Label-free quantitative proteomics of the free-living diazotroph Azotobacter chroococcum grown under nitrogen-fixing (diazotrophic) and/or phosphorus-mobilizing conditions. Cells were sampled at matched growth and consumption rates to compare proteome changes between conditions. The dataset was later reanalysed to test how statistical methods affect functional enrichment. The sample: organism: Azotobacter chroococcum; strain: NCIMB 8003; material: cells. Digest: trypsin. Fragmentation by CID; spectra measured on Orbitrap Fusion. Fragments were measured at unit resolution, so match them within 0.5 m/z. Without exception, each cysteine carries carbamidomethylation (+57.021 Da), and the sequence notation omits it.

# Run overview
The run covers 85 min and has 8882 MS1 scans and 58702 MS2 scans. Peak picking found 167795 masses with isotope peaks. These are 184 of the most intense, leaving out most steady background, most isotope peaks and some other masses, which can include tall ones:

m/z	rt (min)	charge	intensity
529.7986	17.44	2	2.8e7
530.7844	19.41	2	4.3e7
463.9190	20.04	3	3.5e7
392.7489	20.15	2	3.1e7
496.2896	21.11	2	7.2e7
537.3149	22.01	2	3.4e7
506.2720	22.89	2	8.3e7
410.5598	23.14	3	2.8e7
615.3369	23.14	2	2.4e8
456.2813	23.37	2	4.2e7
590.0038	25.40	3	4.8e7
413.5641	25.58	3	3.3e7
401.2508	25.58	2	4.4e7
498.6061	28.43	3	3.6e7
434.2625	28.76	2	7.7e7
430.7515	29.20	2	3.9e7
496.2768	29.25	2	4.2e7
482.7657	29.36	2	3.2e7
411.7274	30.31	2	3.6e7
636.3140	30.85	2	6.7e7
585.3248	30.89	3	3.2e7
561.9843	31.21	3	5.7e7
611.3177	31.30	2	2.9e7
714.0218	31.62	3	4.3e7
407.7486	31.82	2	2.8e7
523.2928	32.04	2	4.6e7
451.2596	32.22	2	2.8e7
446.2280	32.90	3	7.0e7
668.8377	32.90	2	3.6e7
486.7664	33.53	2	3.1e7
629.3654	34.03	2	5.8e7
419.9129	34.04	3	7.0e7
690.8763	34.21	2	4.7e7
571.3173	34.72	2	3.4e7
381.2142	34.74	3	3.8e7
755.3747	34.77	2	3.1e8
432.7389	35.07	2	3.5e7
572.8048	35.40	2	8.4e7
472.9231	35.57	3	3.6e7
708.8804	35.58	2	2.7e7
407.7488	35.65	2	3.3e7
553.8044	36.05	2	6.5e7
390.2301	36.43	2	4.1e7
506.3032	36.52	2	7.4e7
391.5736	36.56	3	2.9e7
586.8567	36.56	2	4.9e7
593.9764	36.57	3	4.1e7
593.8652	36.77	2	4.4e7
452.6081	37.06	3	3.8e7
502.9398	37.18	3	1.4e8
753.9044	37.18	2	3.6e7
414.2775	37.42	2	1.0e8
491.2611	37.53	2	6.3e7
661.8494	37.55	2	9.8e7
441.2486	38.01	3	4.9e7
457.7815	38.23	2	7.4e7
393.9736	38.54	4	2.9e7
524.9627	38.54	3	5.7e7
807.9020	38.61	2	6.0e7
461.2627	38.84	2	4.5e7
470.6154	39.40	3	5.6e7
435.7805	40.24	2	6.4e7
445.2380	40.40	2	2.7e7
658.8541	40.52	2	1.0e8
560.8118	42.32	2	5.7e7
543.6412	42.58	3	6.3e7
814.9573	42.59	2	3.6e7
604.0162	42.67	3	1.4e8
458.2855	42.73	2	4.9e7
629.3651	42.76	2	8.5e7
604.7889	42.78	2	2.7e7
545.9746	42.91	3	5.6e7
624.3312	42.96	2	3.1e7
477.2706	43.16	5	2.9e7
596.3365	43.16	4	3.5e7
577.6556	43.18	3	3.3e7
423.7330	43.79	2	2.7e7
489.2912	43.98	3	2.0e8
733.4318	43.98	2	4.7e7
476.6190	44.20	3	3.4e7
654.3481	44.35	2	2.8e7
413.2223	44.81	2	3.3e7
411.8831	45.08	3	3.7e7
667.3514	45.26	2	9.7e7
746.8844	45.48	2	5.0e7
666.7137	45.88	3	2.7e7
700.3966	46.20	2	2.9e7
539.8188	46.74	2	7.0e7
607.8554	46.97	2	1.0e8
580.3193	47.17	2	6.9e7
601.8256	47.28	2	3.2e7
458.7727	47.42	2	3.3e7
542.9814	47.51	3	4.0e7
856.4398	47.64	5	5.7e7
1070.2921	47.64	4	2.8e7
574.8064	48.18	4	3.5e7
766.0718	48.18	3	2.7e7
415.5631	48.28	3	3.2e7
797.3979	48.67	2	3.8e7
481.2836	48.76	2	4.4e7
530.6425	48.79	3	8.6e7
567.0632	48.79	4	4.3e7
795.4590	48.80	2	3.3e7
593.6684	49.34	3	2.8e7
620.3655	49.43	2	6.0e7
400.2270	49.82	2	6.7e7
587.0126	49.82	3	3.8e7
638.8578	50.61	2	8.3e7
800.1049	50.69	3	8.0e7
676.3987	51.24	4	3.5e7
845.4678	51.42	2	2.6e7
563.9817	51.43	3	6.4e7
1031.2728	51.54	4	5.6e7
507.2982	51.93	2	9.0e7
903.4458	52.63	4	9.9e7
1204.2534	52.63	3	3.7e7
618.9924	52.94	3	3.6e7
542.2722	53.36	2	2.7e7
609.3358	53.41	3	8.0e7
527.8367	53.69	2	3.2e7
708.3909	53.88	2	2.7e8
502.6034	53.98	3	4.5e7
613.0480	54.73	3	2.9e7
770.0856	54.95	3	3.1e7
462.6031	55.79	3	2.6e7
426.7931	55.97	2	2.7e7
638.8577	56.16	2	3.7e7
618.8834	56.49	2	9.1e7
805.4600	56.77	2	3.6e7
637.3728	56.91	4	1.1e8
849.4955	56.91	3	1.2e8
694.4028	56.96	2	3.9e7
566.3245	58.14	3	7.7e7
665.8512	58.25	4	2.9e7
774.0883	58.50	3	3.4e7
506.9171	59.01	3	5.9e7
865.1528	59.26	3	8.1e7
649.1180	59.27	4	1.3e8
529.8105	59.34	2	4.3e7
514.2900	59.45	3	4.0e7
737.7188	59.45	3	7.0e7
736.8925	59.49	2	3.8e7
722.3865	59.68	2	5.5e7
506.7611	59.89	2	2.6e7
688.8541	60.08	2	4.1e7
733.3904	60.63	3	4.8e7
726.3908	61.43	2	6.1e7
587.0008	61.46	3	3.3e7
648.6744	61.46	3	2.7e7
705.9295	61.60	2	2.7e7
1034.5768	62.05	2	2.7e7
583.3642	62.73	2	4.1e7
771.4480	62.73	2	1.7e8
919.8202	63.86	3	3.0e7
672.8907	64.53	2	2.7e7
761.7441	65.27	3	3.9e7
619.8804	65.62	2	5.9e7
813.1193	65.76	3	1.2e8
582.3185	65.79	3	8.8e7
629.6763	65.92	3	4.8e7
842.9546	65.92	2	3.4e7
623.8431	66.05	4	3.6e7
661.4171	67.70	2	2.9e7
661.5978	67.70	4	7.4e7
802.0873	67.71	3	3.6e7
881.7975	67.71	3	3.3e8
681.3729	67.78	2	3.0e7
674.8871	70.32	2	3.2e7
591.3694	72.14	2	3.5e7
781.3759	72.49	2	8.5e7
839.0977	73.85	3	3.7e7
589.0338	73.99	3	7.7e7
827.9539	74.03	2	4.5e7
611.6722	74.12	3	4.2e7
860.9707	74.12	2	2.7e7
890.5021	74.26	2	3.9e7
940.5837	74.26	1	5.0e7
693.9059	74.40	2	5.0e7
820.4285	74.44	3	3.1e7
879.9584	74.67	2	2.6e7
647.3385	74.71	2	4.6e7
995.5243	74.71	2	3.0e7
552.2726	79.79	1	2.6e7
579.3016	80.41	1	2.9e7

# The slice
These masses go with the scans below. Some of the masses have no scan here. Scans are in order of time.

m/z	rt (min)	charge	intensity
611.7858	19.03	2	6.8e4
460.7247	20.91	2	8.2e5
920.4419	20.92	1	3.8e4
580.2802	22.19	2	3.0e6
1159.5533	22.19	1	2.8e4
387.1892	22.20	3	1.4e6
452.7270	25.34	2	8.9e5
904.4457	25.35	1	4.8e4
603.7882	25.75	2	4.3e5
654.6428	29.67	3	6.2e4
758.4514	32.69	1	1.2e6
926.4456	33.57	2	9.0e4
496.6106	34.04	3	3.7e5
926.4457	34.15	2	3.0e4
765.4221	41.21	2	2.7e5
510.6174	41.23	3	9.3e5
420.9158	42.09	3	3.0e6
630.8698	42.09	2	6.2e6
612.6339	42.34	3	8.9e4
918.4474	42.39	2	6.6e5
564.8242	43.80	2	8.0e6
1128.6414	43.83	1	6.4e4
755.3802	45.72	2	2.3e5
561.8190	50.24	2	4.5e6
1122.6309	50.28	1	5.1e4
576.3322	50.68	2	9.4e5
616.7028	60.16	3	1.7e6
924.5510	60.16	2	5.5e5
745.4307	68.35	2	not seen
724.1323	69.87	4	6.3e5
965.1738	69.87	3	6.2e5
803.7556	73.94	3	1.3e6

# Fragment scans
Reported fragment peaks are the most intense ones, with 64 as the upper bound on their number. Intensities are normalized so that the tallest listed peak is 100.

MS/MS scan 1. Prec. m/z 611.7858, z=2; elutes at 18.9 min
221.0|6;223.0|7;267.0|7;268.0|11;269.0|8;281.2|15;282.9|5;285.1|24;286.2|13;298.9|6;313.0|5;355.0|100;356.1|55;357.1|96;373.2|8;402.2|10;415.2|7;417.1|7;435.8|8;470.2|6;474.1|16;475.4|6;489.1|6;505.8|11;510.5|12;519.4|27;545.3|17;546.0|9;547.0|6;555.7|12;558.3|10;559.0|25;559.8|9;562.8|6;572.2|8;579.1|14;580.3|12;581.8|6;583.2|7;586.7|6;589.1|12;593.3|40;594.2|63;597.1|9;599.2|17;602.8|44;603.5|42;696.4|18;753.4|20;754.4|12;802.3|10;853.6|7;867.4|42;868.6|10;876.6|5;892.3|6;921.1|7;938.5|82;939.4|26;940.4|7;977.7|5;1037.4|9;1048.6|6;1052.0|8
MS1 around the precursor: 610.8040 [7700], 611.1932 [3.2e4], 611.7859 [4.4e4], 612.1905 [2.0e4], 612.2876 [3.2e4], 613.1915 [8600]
Peak labels:
m/z 268.0: b3-NH3
m/z 285.1: b3
m/z 470.2: b5
m/z 519.4: y10++
m/z 602.8: prec-H2O++
m/z 696.4: y6
m/z 753.4: y7
m/z 754.4: y7 isotope
m/z 867.4: y8
m/z 938.5: y9
m/z 939.4: y9 isotope
m/z 1037.4: y10
m/z 1048.6: b11
Best match: NAVANGSDM(+15.99)TAR, probability 99%

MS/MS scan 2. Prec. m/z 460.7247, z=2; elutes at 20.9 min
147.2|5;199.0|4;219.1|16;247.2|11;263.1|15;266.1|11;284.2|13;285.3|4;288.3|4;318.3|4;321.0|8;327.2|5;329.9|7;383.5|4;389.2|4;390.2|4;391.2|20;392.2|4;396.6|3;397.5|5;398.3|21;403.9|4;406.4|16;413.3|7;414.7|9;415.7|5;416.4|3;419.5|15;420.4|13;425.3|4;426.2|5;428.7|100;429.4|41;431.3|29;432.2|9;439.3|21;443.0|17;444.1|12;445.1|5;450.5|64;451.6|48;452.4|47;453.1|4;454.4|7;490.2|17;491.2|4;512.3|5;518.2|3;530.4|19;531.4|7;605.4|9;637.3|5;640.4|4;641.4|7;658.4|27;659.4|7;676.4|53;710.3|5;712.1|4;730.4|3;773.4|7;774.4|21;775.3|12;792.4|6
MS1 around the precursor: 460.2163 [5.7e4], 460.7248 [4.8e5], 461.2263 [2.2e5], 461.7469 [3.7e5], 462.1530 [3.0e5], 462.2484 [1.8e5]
Peak labels:
m/z 147.2: y1
m/z 263.1: b2
m/z 266.1: y2-H2O
m/z 284.2: y2
m/z 391.2: b3
m/z 392.2: b3 isotope
m/z 413.3: y3-H2O
m/z 431.3: y3
m/z 432.2: y3 isotope
m/z 490.2: b4
m/z 491.2: b4 isotope
m/z 512.3: y4-H2O
m/z 530.4: y4
m/z 531.4: y4 isotope
m/z 637.3: b5
m/z 641.4: y5-NH3
m/z 658.4: y5
m/z 659.4: y5 isotope
m/z 773.4: y6
m/z 774.4: b6
m/z 775.3: b6 isotope
Best match: M(+15.99)DQVFHK, probability 99%

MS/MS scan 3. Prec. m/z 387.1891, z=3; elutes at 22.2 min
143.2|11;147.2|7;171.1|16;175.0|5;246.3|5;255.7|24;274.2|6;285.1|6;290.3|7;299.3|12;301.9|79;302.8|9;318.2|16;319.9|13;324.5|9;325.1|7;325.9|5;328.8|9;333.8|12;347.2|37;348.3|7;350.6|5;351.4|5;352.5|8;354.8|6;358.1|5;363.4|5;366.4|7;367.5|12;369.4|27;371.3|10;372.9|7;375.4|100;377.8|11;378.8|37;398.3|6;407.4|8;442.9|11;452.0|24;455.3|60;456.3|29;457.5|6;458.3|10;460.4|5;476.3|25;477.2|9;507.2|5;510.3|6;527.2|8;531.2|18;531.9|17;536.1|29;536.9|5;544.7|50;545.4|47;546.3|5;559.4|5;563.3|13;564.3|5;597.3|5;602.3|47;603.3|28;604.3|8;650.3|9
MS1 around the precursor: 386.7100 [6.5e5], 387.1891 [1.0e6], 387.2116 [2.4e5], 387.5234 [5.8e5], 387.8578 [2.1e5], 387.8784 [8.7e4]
Peak labels:
m/z 147.2: y1
m/z 246.3: y2
m/z 255.7: b4++
m/z 299.3: b5++
m/z 301.9: y8+++
m/z 333.8: b6-H2O++
m/z 347.2: y3
m/z 452.0: y8++
m/z 476.3: y4
m/z 477.2: y4 isotope
m/z 510.3: b4
m/z 544.7: y9++
m/z 563.3: y5
m/z 564.3: y5 isotope
m/z 597.3: b5
m/z 650.3: y6
Best match: AWHDSSETVK, probability 99%

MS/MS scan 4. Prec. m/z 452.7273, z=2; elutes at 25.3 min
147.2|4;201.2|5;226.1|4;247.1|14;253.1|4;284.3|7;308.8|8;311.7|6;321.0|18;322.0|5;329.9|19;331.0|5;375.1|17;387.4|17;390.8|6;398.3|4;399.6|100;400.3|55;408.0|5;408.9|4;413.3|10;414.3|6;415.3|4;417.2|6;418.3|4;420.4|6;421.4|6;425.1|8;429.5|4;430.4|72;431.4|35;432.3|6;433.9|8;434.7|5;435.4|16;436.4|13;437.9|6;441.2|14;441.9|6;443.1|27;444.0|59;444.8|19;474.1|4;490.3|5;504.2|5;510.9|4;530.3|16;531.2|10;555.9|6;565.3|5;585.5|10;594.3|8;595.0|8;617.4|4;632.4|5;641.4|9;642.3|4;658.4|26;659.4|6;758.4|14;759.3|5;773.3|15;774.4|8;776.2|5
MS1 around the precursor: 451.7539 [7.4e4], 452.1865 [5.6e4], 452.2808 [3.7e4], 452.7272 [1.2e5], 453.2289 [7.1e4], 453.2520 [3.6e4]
Against scan 2, this peptide measures about 15.99 Da lighter. Recurring here: scan 2's y1, y2, y4, y5 and y6. Shifted by that mass: that scan's b2 to 247.1, b3 to 375.1, b4 to 474.1, b6 to 758.4.
Peak labels:
m/z 147.2: y1
m/z 247.1: b2
m/z 284.3: y2
m/z 329.9: y5++
m/z 375.1: b3
m/z 387.4: y6++
m/z 413.3: y3-H2O
m/z 444.0: prec-H2O++
m/z 474.1: b4
m/z 530.3: y4
m/z 658.4: y5
m/z 659.4: y5 isotope
m/z 758.4: b6
m/z 759.3: b6 isotope
m/z 773.3: y6
m/z 774.4: y6 isotope
Best match: MDQVFHK, probability 99%

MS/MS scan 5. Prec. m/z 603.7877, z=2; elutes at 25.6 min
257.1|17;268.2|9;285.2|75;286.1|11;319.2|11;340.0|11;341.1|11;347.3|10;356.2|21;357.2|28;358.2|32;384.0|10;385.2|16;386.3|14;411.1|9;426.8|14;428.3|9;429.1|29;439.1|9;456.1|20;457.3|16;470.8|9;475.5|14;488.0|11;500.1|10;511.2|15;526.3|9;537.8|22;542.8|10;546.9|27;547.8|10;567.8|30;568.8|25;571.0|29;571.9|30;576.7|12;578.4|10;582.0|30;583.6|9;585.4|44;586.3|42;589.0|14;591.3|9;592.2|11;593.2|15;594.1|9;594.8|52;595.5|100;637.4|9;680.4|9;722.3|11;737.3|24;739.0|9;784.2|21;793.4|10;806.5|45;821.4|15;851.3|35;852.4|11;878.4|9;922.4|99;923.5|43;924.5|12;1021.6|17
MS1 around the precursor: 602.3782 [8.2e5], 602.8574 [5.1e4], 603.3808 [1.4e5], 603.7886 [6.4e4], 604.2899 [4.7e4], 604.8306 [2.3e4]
Against scan 1, the neutral mass is about 16.00 Da lighter. Shared peaks include scan 1's b3. Shifted by that mass: that scan's y6 to 680.4, y7 to 737.3, y8 to 851.3, y9 to 922.4.
Peak labels:
m/z 268.2: b3-NH3
m/z 285.2: b3
m/z 347.3: y3
m/z 356.2: b4
m/z 546.9: y11++
m/z 593.2: y5
m/z 594.8: prec-H2O++
m/z 680.4: y6
m/z 737.3: y7
m/z 851.3: y8
m/z 852.4: y8 isotope
m/z 922.4: y9
m/z 923.5: y9 isotope
Best match: NAVANGSDMTAR, probability 99%

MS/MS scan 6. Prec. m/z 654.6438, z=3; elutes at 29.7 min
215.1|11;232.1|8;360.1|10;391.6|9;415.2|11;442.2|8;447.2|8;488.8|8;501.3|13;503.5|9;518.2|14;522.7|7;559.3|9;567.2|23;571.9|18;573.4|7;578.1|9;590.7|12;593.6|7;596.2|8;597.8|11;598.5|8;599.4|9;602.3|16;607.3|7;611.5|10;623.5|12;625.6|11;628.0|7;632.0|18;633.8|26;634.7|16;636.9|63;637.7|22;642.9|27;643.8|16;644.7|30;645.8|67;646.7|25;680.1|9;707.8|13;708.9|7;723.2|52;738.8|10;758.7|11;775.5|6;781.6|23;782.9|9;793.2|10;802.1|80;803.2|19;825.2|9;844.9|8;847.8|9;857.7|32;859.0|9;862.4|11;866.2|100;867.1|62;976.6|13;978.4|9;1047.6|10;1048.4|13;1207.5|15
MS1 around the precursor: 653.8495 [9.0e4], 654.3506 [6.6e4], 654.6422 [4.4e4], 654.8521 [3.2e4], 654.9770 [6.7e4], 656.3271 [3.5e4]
Peak labels:
m/z 232.1: b2
m/z 360.1: b3
m/z 442.2: y8++
m/z 447.2: b4
m/z 518.2: b5
m/z 573.4: y10++
m/z 723.2: y13++
m/z 758.7: y14++
m/z 802.1: y15++
m/z 859.0: b16++
m/z 866.2: y16++
Best match: ACQSAGIEFDGREAHSAR, probability 99%

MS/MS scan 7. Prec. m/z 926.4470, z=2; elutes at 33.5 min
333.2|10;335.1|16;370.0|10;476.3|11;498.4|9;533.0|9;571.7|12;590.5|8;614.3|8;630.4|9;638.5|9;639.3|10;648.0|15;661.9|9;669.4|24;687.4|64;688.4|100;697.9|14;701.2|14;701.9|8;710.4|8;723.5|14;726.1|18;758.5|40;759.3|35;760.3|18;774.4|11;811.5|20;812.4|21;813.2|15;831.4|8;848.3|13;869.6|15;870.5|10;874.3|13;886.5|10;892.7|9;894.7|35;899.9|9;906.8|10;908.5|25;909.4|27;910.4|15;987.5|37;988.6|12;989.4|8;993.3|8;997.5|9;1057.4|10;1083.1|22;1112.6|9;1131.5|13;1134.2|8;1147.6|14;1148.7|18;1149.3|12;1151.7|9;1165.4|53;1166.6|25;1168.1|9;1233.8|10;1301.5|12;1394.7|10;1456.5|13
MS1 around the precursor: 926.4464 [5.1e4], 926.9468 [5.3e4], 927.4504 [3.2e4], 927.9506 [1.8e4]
Peak labels:
m/z 333.2: y3
m/z 590.5: y6
m/z 669.4: y7-H2O
m/z 687.4: y7
m/z 688.4: y13-H2O++
m/z 701.2: b7-NH3
m/z 758.5: y8
m/z 848.3: b8-NH3
m/z 886.5: y9
m/z 987.5: y10
m/z 988.6: y10 isotope
m/z 1147.6: b11-H2O
m/z 1165.4: b11
m/z 1166.6: b11 isotope
m/z 1233.8: y12
m/z 1301.5: b13-H2O
Best match: TQSAACVM(+15.99)TQAPGTVDAK, probability 99%

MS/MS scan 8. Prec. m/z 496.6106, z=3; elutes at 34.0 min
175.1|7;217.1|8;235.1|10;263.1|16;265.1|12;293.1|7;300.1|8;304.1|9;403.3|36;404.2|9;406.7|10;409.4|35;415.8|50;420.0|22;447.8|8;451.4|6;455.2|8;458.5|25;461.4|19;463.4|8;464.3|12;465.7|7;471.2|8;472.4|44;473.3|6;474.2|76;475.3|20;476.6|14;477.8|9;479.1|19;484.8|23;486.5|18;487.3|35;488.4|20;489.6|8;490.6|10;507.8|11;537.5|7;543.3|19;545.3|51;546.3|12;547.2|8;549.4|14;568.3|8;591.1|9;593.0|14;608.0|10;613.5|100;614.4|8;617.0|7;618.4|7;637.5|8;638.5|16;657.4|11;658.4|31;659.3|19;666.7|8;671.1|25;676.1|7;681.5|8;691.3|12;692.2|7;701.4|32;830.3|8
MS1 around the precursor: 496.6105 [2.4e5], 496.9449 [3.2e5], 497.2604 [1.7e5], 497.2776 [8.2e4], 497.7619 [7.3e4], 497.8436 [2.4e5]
Peak labels:
m/z 175.1: y1
m/z 235.1: a2
m/z 263.1: b2
m/z 304.1: y2
m/z 403.3: y3
m/z 404.2: y3 isotope
m/z 406.7: b7-H2O++
m/z 409.4: y11+++
m/z 415.8: b7++
m/z 463.4: b8-H2O++
m/z 471.2: y9++
m/z 472.4: b8++
m/z 474.2: y4
m/z 475.3: y4 isotope
m/z 490.6: prec-H2O+++
m/z 507.8: b9++
m/z 543.3: b10++
m/z 545.3: y5
m/z 546.3: y5 isotope
m/z 549.4: y10++
m/z 593.0: b11++
m/z 613.5: y11++
m/z 657.4: b12++
m/z 658.4: y6
m/z 671.1: y12++
m/z 830.3: b7
Best match: FDKRPADLAAVER, probability 99%

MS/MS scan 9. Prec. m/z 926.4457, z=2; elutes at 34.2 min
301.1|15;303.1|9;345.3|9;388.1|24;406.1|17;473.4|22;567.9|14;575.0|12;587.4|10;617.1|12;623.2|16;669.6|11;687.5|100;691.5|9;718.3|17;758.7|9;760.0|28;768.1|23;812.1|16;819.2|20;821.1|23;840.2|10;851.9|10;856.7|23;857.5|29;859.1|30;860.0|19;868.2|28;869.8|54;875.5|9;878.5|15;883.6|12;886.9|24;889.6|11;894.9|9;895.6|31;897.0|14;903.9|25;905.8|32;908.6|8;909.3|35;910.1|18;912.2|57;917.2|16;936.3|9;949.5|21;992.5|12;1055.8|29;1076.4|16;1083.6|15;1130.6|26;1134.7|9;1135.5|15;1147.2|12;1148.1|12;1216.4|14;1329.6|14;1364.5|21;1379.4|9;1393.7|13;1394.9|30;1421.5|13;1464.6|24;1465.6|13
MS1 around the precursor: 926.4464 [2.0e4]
Peak labels:
m/z 388.1: b4
m/z 567.9: y11++
m/z 687.5: y7
m/z 718.3: b7
m/z 812.1: y16++
m/z 949.5: b9-NH3
m/z 1076.4: b10-H2O
m/z 1134.7: y11
m/z 1393.7: y13
m/z 1464.6: y14
m/z 1465.6: y14 isotope
Best match: TQSAACVM(+15.99)TQAPGTVDAK, probability 99%

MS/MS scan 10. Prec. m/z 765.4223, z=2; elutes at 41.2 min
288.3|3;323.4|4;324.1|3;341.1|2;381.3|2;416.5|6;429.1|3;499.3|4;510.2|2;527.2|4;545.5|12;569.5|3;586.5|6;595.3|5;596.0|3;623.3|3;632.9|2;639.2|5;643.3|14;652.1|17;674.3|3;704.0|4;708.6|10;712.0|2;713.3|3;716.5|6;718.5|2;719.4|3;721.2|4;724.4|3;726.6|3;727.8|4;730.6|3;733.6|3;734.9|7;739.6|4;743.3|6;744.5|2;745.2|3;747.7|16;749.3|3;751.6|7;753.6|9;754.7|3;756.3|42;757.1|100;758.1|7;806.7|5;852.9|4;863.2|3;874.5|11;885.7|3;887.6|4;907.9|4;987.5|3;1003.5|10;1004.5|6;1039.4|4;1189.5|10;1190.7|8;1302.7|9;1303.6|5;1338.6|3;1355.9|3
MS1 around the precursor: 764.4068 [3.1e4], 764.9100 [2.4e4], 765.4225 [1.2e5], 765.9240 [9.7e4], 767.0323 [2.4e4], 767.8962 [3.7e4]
Peak labels:
m/z 288.3: y2
m/z 341.1: b3
m/z 416.5: y3
m/z 499.3: a5
m/z 510.2: b5-NH3
m/z 545.5: y4
m/z 595.3: y10++
m/z 639.2: b6-NH3
m/z 652.1: y11++
m/z 674.3: y5
m/z 743.3: y6-H2O
m/z 756.3: prec-H2O++
m/z 874.5: y7
m/z 1003.5: y8
m/z 1004.5: y8 isotope
m/z 1189.5: y10
m/z 1190.7: y10 isotope
m/z 1302.7: y11
m/z 1303.6: y11 isotope
m/z 1355.9: b12
Best match: QVIGEEISEEKIR, probability 99%

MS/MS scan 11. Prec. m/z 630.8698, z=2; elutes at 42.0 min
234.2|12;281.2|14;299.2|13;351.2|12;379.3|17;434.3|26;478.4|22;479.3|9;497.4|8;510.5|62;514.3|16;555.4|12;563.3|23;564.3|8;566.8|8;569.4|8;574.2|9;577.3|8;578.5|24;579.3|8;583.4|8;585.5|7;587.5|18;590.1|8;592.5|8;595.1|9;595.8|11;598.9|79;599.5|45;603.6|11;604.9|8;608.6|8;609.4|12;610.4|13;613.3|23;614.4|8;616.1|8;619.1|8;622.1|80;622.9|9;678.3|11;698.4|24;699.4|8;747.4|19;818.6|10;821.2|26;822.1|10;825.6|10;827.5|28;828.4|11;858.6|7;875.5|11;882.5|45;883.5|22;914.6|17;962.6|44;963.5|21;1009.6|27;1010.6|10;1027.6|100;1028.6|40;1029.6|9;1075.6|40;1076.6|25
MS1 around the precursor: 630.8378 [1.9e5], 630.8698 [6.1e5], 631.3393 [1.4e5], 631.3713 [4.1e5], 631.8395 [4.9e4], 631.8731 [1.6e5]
Peak labels:
m/z 234.2: y2
m/z 281.2: b3-H2O
m/z 299.2: b3
m/z 434.3: y4
m/z 497.4: b5-NH3
m/z 514.3: b5
m/z 563.3: y5
m/z 564.3: y5 isotope
m/z 609.4: b6-H2O
m/z 610.4: b6-NH3
m/z 622.1: prec-H2O++
m/z 698.4: b7
m/z 699.4: b7 isotope
m/z 747.4: y7
m/z 827.5: b8
m/z 828.4: b8 isotope
m/z 858.6: y8-NH3
m/z 875.5: y8
m/z 914.6: b9
m/z 962.6: y9
m/z 963.5: y9 isotope
m/z 1009.6: b10-H2O
m/z 1027.6: b10
m/z 1028.6: b10 isotope
m/z 1075.6: y10
m/z 1076.6: y10 isotope
Best match: GKLSQLAESLKS, probability 99%

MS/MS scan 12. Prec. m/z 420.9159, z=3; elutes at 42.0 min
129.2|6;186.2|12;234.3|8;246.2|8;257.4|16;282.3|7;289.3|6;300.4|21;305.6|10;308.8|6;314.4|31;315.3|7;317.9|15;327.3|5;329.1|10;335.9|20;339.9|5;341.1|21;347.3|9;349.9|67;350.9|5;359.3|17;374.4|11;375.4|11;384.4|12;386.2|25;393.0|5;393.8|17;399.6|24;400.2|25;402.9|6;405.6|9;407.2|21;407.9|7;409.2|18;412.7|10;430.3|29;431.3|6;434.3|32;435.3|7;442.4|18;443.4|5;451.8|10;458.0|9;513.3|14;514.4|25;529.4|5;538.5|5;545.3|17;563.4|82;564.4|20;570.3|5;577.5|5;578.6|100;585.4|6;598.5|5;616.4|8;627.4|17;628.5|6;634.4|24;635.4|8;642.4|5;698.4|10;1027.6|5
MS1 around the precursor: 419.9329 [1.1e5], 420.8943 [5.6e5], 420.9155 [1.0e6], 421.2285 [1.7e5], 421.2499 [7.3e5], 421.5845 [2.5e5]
Same neutral mass as scan 11, at another charge and at about the same time. Recurring here: scan 11's b7, b10, y2, y4 and y5.
Peak labels:
m/z 186.2: b2
m/z 234.3: y2
m/z 308.8: y6-H2O++
m/z 314.4: b6++
m/z 317.9: y6++
m/z 347.3: y3
m/z 349.9: b7++
m/z 374.4: y7++
m/z 386.2: b4 or b11+++
m/z 434.3: y4
m/z 435.3: y4 isotope
m/z 458.0: b9++
m/z 514.4: b5 or b10++
m/z 529.4: y10-H2O++
m/z 538.5: y10++
m/z 545.3: y5-H2O
m/z 563.4: y5
m/z 564.4: y5 isotope
m/z 578.6: b11++
m/z 616.4: y6-H2O
m/z 627.4: b6
m/z 628.5: b6 isotope
m/z 634.4: y6
m/z 635.4: y6 isotope
m/z 698.4: b7
m/z 1027.6: b10
Best match: GKLSQLAESLKS, probability 99%

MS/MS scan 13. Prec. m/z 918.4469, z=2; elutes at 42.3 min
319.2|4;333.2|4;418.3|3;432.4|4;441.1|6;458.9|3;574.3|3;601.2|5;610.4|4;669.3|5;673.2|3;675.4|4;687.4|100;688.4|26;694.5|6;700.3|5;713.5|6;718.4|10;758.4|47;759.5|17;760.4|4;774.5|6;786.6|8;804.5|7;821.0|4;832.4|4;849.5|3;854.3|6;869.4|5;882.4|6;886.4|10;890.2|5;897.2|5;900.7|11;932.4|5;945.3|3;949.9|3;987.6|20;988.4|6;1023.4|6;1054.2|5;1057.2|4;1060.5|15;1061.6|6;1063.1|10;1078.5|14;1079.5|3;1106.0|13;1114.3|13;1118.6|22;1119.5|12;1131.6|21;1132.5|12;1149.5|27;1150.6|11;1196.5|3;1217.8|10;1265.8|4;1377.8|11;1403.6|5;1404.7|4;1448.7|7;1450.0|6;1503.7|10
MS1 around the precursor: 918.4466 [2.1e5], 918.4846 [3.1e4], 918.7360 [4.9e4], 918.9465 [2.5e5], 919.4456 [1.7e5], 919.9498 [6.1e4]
Against scan 9, this peptide measures about 16.00 Da lighter. The peaks in common include that scan's b7 and y7. Shifted by that mass: scan 9's y11 to 1118.6, y13 to 1377.8, y14 to 1448.7.
Peak labels:
m/z 333.2: y3
m/z 601.2: b6-H2O
m/z 669.3: y7-H2O
m/z 687.4: y7
m/z 688.4: y7 isotope
m/z 700.3: b7-H2O
m/z 718.4: b7
m/z 758.4: y8
m/z 759.5: y8 isotope
m/z 832.4: b8-NH3
m/z 849.5: b8
m/z 869.4: y9-NH3
m/z 886.4: y9
m/z 932.4: b9-H2O
m/z 987.6: y10
m/z 988.4: y10 isotope
m/z 1060.5: b10-H2O
m/z 1078.5: b10
m/z 1079.5: b10 isotope
m/z 1118.6: y11
m/z 1119.5: y11 isotope
m/z 1131.6: b11-H2O
m/z 1149.5: b11
m/z 1150.6: b11 isotope
m/z 1217.8: y12
m/z 1377.8: y13
m/z 1404.7: b14
m/z 1448.7: y14
m/z 1503.7: b15
Best match: TQSAACVMTQAPGTVDAK, probability 99%

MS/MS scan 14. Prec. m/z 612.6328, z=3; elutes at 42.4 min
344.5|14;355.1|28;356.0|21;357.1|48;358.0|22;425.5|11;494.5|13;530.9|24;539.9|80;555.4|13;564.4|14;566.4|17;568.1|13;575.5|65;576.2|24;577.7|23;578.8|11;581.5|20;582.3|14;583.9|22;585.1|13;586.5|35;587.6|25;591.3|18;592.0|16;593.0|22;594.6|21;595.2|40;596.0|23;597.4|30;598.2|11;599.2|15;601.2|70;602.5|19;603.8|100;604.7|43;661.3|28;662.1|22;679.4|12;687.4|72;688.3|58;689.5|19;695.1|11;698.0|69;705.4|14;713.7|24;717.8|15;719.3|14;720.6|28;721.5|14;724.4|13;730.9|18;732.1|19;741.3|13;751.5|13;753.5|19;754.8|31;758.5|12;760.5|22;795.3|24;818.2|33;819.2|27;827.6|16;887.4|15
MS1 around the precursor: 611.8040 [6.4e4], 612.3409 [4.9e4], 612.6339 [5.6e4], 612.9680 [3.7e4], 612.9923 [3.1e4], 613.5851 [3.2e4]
Peak labels:
m/z 494.5: y10++
m/z 539.9: b10++
m/z 575.5: b11++
m/z 601.2: b6-H2O
m/z 687.4: y7
m/z 758.5: y8
m/z 760.5: y15++
Best match: TQSAACVMTQAPGTVDAK, probability 90%

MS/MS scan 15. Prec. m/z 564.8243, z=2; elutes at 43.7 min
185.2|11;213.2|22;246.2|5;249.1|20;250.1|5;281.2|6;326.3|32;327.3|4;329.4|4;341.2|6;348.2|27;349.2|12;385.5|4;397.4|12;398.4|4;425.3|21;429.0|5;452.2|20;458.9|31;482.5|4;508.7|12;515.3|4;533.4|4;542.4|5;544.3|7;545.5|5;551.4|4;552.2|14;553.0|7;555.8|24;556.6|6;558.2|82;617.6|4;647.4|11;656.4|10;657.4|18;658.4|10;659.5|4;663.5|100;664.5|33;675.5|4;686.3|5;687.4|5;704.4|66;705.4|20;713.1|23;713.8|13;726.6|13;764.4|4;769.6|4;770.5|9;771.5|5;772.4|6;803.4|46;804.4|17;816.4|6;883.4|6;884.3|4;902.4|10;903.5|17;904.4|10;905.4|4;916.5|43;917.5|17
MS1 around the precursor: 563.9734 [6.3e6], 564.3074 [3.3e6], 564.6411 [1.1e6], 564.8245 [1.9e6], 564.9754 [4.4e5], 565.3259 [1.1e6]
Peak labels:
m/z 185.2: a2
m/z 213.2: b2
m/z 246.2: y2
m/z 326.3: b3
m/z 397.4: a4
m/z 425.3: b4
m/z 458.9: y9++
m/z 482.5: b5
m/z 533.4: y5
m/z 555.8: prec-H2O++
m/z 647.4: y6
m/z 686.3: y7-H2O
m/z 704.4: y7
m/z 705.4: y7 isotope
m/z 803.4: y8
m/z 804.4: y8 isotope
m/z 883.4: b9
m/z 884.3: b9 isotope
m/z 916.5: y9
m/z 917.5: y9 isotope
Best match: VLLVGNGDDVK, probability 99%

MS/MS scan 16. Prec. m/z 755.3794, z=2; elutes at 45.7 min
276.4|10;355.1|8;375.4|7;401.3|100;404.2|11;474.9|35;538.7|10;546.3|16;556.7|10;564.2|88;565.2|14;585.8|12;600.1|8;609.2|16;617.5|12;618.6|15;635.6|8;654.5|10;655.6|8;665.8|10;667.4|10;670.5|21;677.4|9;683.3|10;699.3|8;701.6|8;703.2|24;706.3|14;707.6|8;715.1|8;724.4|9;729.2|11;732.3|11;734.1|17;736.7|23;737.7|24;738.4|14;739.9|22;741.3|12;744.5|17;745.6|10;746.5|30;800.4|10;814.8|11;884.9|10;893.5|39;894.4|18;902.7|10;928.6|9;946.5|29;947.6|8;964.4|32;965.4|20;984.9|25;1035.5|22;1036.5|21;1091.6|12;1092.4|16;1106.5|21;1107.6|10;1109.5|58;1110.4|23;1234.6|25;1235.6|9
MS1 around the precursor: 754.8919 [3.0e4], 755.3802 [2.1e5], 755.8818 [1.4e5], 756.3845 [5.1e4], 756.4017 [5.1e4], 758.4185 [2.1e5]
Peak labels:
m/z 401.3: y3
m/z 404.2: b3
m/z 546.3: b5
m/z 564.2: y4
m/z 565.2: y4 isotope
m/z 677.4: y5
m/z 732.3: b7
m/z 746.5: prec-H2O++
m/z 893.5: y7
m/z 894.4: y7 isotope
m/z 946.5: b9
m/z 947.6: b9 isotope
m/z 964.4: y8
m/z 965.4: y8 isotope
m/z 1035.5: y9
m/z 1091.6: b10-H2O
m/z 1092.4: b10-NH3
m/z 1106.5: y10
m/z 1107.6: y10 isotope
m/z 1109.5: b10
m/z 1110.4: b10 isotope
m/z 1234.6: y11
m/z 1235.6: y11 isotope
Best match: FQQAAADTLYPER, probability 99%

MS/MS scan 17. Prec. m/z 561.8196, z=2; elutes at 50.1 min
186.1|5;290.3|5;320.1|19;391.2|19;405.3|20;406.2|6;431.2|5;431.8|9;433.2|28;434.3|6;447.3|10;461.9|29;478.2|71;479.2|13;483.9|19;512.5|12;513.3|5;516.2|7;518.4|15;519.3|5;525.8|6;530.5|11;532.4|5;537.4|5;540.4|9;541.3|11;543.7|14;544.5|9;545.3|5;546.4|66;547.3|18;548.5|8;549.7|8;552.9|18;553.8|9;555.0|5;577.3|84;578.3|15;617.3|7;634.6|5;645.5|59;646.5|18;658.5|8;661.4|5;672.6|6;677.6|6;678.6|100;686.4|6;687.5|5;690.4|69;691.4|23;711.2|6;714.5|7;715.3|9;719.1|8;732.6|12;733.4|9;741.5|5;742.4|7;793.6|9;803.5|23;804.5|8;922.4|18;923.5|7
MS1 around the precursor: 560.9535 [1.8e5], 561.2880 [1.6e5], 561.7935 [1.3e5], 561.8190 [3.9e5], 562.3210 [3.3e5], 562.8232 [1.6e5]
Peak labels:
m/z 290.3: y2
m/z 320.1: b3
m/z 391.2: y3
m/z 405.3: a4
m/z 433.2: b4
m/z 434.3: b4 isotope
m/z 478.2: y4
m/z 479.2: y4 isotope
m/z 483.9: y8++
m/z 512.5: y9++
m/z 518.4: a5
m/z 546.4: b5
m/z 547.3: b5 isotope
m/z 552.9: prec-H2O++
m/z 577.3: y5
m/z 578.3: y5 isotope
m/z 645.5: b6
m/z 646.5: b6 isotope
m/z 690.4: y6
m/z 691.4: y6 isotope
m/z 714.5: b7-H2O
m/z 732.6: b7
m/z 803.5: y7
m/z 804.5: y7 isotope
Best match: VGYILVSTDR, probability 99%

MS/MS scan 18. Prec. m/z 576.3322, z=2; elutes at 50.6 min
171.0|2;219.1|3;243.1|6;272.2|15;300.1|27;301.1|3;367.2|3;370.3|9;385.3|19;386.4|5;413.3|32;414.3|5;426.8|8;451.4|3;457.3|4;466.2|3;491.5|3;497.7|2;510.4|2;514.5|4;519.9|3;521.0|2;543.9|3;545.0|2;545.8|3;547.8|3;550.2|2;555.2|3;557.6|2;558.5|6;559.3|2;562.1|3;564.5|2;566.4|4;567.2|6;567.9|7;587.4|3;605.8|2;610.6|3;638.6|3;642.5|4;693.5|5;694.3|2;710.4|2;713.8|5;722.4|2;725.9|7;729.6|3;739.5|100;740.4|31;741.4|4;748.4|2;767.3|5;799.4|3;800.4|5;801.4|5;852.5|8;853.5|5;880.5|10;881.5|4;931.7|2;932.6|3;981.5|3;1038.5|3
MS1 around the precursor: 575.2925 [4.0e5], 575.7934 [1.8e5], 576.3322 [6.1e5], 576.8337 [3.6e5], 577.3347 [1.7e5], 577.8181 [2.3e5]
Peak labels:
m/z 272.2: y2 or a3
m/z 300.1: b3
m/z 367.2: y3-H2O
m/z 370.3: y6++
m/z 385.3: y3
m/z 386.4: y3 isotope
m/z 413.3: b4
m/z 414.3: b4 isotope
m/z 510.4: b5
m/z 514.5: y4
m/z 722.4: y6-NH3
m/z 739.5: y6
m/z 740.4: y6 isotope
m/z 852.5: y7
m/z 853.5: y7 isotope
m/z 880.5: b8
m/z 881.5: b8 isotope
m/z 981.5: y8
m/z 1038.5: y9
Best match: IGELPQELPR, probability 90%; or LGELPQELPR, probability 10%

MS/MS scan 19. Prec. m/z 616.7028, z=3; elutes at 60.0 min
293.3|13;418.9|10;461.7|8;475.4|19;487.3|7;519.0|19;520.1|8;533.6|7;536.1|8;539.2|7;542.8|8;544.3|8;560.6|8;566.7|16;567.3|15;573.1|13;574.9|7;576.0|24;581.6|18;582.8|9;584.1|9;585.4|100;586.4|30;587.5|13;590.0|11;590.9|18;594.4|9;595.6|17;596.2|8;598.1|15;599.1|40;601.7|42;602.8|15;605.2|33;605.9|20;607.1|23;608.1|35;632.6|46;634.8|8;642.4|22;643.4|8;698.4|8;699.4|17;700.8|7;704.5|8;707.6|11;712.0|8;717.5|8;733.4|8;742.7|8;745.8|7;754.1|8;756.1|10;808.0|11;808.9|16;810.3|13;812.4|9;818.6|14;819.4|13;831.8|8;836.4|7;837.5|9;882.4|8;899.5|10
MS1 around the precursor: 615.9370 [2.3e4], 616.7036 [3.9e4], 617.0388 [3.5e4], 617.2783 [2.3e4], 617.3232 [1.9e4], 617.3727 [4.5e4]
Peak labels:
m/z 418.9: b7++
m/z 475.4: b8++
m/z 519.0: b9++
m/z 576.0: b10++
m/z 585.4: y5
m/z 586.4: y5 isotope
m/z 632.6: b11++
m/z 698.4: y6
m/z 707.6: b6
m/z 812.4: y7
m/z 818.6: y14++ or b7-H2O
m/z 836.4: b7
m/z 837.5: b15++
m/z 899.5: y8
Best match: LVLRPQEISNLPEIAR, probability 99%

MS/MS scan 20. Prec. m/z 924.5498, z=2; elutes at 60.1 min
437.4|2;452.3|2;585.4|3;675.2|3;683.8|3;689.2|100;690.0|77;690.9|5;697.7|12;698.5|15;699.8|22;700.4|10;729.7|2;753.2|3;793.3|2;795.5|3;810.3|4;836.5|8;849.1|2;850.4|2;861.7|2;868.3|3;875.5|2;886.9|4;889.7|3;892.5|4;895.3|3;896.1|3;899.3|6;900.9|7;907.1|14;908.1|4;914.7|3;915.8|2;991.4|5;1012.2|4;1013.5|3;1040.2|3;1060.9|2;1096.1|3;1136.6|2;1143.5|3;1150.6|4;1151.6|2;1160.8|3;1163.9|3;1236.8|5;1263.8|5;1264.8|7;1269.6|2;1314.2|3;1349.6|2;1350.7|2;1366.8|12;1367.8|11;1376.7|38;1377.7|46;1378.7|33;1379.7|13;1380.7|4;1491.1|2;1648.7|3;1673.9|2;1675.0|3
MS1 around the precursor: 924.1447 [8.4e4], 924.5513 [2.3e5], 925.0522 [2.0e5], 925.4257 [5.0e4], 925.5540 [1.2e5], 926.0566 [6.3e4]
Same neutral mass as scan 19, in a different charge state and at about the same time. Shared peaks include scan 19's b7, y5 and y6.
Peak labels:
m/z 585.4: y5
m/z 683.8: y12++
m/z 698.5: y6
m/z 795.5: y7-NH3
m/z 836.5: b7
m/z 1150.6: b10
m/z 1151.6: b10 isotope
m/z 1263.8: b11
m/z 1269.6: y11
m/z 1349.6: y12-NH3
m/z 1366.8: y12
m/z 1367.8: y12 isotope
m/z 1673.9: b15
m/z 1675.0: b15 isotope
Best match: LVLRPQEISNLPEIAR, probability 99%

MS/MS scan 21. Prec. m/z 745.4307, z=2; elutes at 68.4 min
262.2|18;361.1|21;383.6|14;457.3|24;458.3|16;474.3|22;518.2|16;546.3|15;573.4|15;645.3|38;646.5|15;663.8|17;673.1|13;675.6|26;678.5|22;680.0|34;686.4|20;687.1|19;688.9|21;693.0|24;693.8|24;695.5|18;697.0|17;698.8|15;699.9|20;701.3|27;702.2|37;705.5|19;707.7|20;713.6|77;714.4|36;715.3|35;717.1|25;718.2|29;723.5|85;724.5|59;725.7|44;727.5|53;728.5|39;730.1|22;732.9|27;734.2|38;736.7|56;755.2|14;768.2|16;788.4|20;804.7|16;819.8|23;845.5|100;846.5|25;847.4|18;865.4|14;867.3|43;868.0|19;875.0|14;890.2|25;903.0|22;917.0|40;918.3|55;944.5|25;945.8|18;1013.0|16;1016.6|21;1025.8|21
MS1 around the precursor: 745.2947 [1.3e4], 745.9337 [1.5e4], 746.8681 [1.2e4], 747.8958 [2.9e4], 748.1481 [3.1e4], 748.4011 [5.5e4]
Peak labels:
m/z 262.2: y2
m/z 361.1: y3
m/z 474.3: y4
m/z 518.2: a5
m/z 546.3: b5
m/z 573.4: y5
m/z 645.3: b6
m/z 646.5: b6 isotope
m/z 701.3: y6
m/z 702.2: b7
m/z 736.7: prec-H2O++
m/z 788.4: y7
m/z 845.5: y8
m/z 846.5: y8 isotope
m/z 944.5: y9
m/z 1016.6: b10
Best match: VAFDLVGSQVIVSR, probability 99%

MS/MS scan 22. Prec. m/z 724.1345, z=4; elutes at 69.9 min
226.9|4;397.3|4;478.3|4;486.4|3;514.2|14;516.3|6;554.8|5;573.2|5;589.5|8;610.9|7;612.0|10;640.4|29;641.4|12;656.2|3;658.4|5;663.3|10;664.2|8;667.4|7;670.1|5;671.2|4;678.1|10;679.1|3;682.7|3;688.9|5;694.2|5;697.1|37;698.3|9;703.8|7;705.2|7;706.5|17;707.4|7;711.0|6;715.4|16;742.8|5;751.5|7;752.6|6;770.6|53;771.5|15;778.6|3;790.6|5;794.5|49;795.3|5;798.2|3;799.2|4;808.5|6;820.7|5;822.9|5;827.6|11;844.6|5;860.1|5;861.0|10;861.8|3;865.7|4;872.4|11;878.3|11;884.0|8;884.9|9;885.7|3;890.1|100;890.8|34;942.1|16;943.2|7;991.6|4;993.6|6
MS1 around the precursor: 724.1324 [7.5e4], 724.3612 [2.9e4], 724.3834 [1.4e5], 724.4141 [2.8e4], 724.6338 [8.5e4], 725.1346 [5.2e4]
Peak labels:
m/z 397.3: b4-H2O
m/z 514.2: b5 or y13+++
m/z 516.3: y4
m/z 612.0: y10++
m/z 640.4: y11++
m/z 678.1: b13++
m/z 697.1: y12++
m/z 770.6: y13++ or b8
m/z 794.5: y21+++
m/z 844.6: y7
m/z 861.0: y23+++
m/z 884.9: y15++
m/z 890.1: y24+++
m/z 942.1: y16++
m/z 993.6: b10-H2O
Best match: LLSTVAGQKIDEVFIGSCMTNIGHFR, probability 90%

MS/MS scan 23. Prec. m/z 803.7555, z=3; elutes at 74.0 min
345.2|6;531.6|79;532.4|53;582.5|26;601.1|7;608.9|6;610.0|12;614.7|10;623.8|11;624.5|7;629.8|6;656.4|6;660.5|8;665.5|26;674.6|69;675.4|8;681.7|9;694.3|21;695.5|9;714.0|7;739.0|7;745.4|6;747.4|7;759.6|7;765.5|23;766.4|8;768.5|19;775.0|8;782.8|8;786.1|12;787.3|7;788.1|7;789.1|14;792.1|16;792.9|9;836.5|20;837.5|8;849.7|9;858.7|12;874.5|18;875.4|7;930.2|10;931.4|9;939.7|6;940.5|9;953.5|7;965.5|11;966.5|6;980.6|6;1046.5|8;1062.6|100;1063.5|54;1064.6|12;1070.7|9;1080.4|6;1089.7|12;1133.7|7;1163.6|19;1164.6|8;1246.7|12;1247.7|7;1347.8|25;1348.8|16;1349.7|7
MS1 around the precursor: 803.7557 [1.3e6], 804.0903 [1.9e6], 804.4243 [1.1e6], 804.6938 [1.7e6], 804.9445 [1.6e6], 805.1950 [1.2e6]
Peak labels:
m/z 345.2: y3
m/z 531.6: y9++
m/z 582.5: y10++
m/z 623.8: b12++
m/z 629.8: y11-H2O++
m/z 665.5: b13-H2O++
m/z 674.6: b13++
m/z 694.3: y5
m/z 695.5: y5 isotope
m/z 714.0: b14-H2O++
m/z 759.6: y14-H2O++
m/z 765.5: y6
m/z 766.4: y6 isotope
m/z 768.5: y14++
m/z 836.5: y7
m/z 837.5: y7 isotope
m/z 849.7: b17-H2O++
m/z 858.7: b17++ or y16-H2O++
m/z 874.5: b8
m/z 875.4: b8 isotope
m/z 965.5: y8
m/z 966.5: y8 isotope
m/z 1046.5: b10
m/z 1062.6: y9
m/z 1063.5: y9 isotope
m/z 1089.7: b20++
m/z 1133.7: b11
m/z 1163.6: y10
m/z 1164.6: y10 isotope
m/z 1246.7: b12
m/z 1247.7: b12 isotope
m/z 1347.8: b13
m/z 1348.8: b13 isotope
Best match: AYDIRGVVGDSLTPEAAYWIGR, probability 99%

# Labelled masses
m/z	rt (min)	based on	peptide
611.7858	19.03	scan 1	NAVANGSDM(+15.99)TAR
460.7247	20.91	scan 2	M(+15.99)DQVFHK
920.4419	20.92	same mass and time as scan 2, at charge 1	M(+15.99)DQVFHK
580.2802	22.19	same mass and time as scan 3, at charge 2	AWHDSSETVK
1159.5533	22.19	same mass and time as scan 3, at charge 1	AWHDSSETVK
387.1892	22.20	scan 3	AWHDSSETVK
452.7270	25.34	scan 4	MDQVFHK
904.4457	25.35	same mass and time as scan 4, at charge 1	MDQVFHK
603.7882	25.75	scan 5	NAVANGSDMTAR
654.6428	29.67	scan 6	ACQSAGIEFDGREAHSAR
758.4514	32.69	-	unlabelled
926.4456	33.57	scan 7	TQSAACVM(+15.99)TQAPGTVDAK
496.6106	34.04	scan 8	FDKRPADLAAVER
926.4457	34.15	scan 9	TQSAACVM(+15.99)TQAPGTVDAK
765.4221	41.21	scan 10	QVIGEEISEEKIR
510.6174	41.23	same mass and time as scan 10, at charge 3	QVIGEEISEEKIR
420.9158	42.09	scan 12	GKLSQLAESLKS
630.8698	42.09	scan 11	GKLSQLAESLKS
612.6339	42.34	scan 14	TQSAACVMTQAPGTVDAK
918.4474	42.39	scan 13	TQSAACVMTQAPGTVDAK
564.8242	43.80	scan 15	VLLVGNGDDVK
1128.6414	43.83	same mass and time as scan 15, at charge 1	VLLVGNGDDVK
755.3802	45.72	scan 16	FQQAAADTLYPER
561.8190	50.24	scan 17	VGYILVSTDR
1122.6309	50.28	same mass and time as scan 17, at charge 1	VGYILVSTDR
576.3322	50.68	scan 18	IGELPQELPR
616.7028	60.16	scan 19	LVLRPQEISNLPEIAR
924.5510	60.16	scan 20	LVLRPQEISNLPEIAR
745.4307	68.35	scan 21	VAFDLVGSQVIVSR
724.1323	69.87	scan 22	LLSTVAGQKIDEVFIGSCMTNIGHFR
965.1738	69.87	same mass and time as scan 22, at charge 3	LLSTVAGQKIDEVFIGSCMTNIGHFR
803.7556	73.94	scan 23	AYDIRGVVGDSLTPEAAYWIGR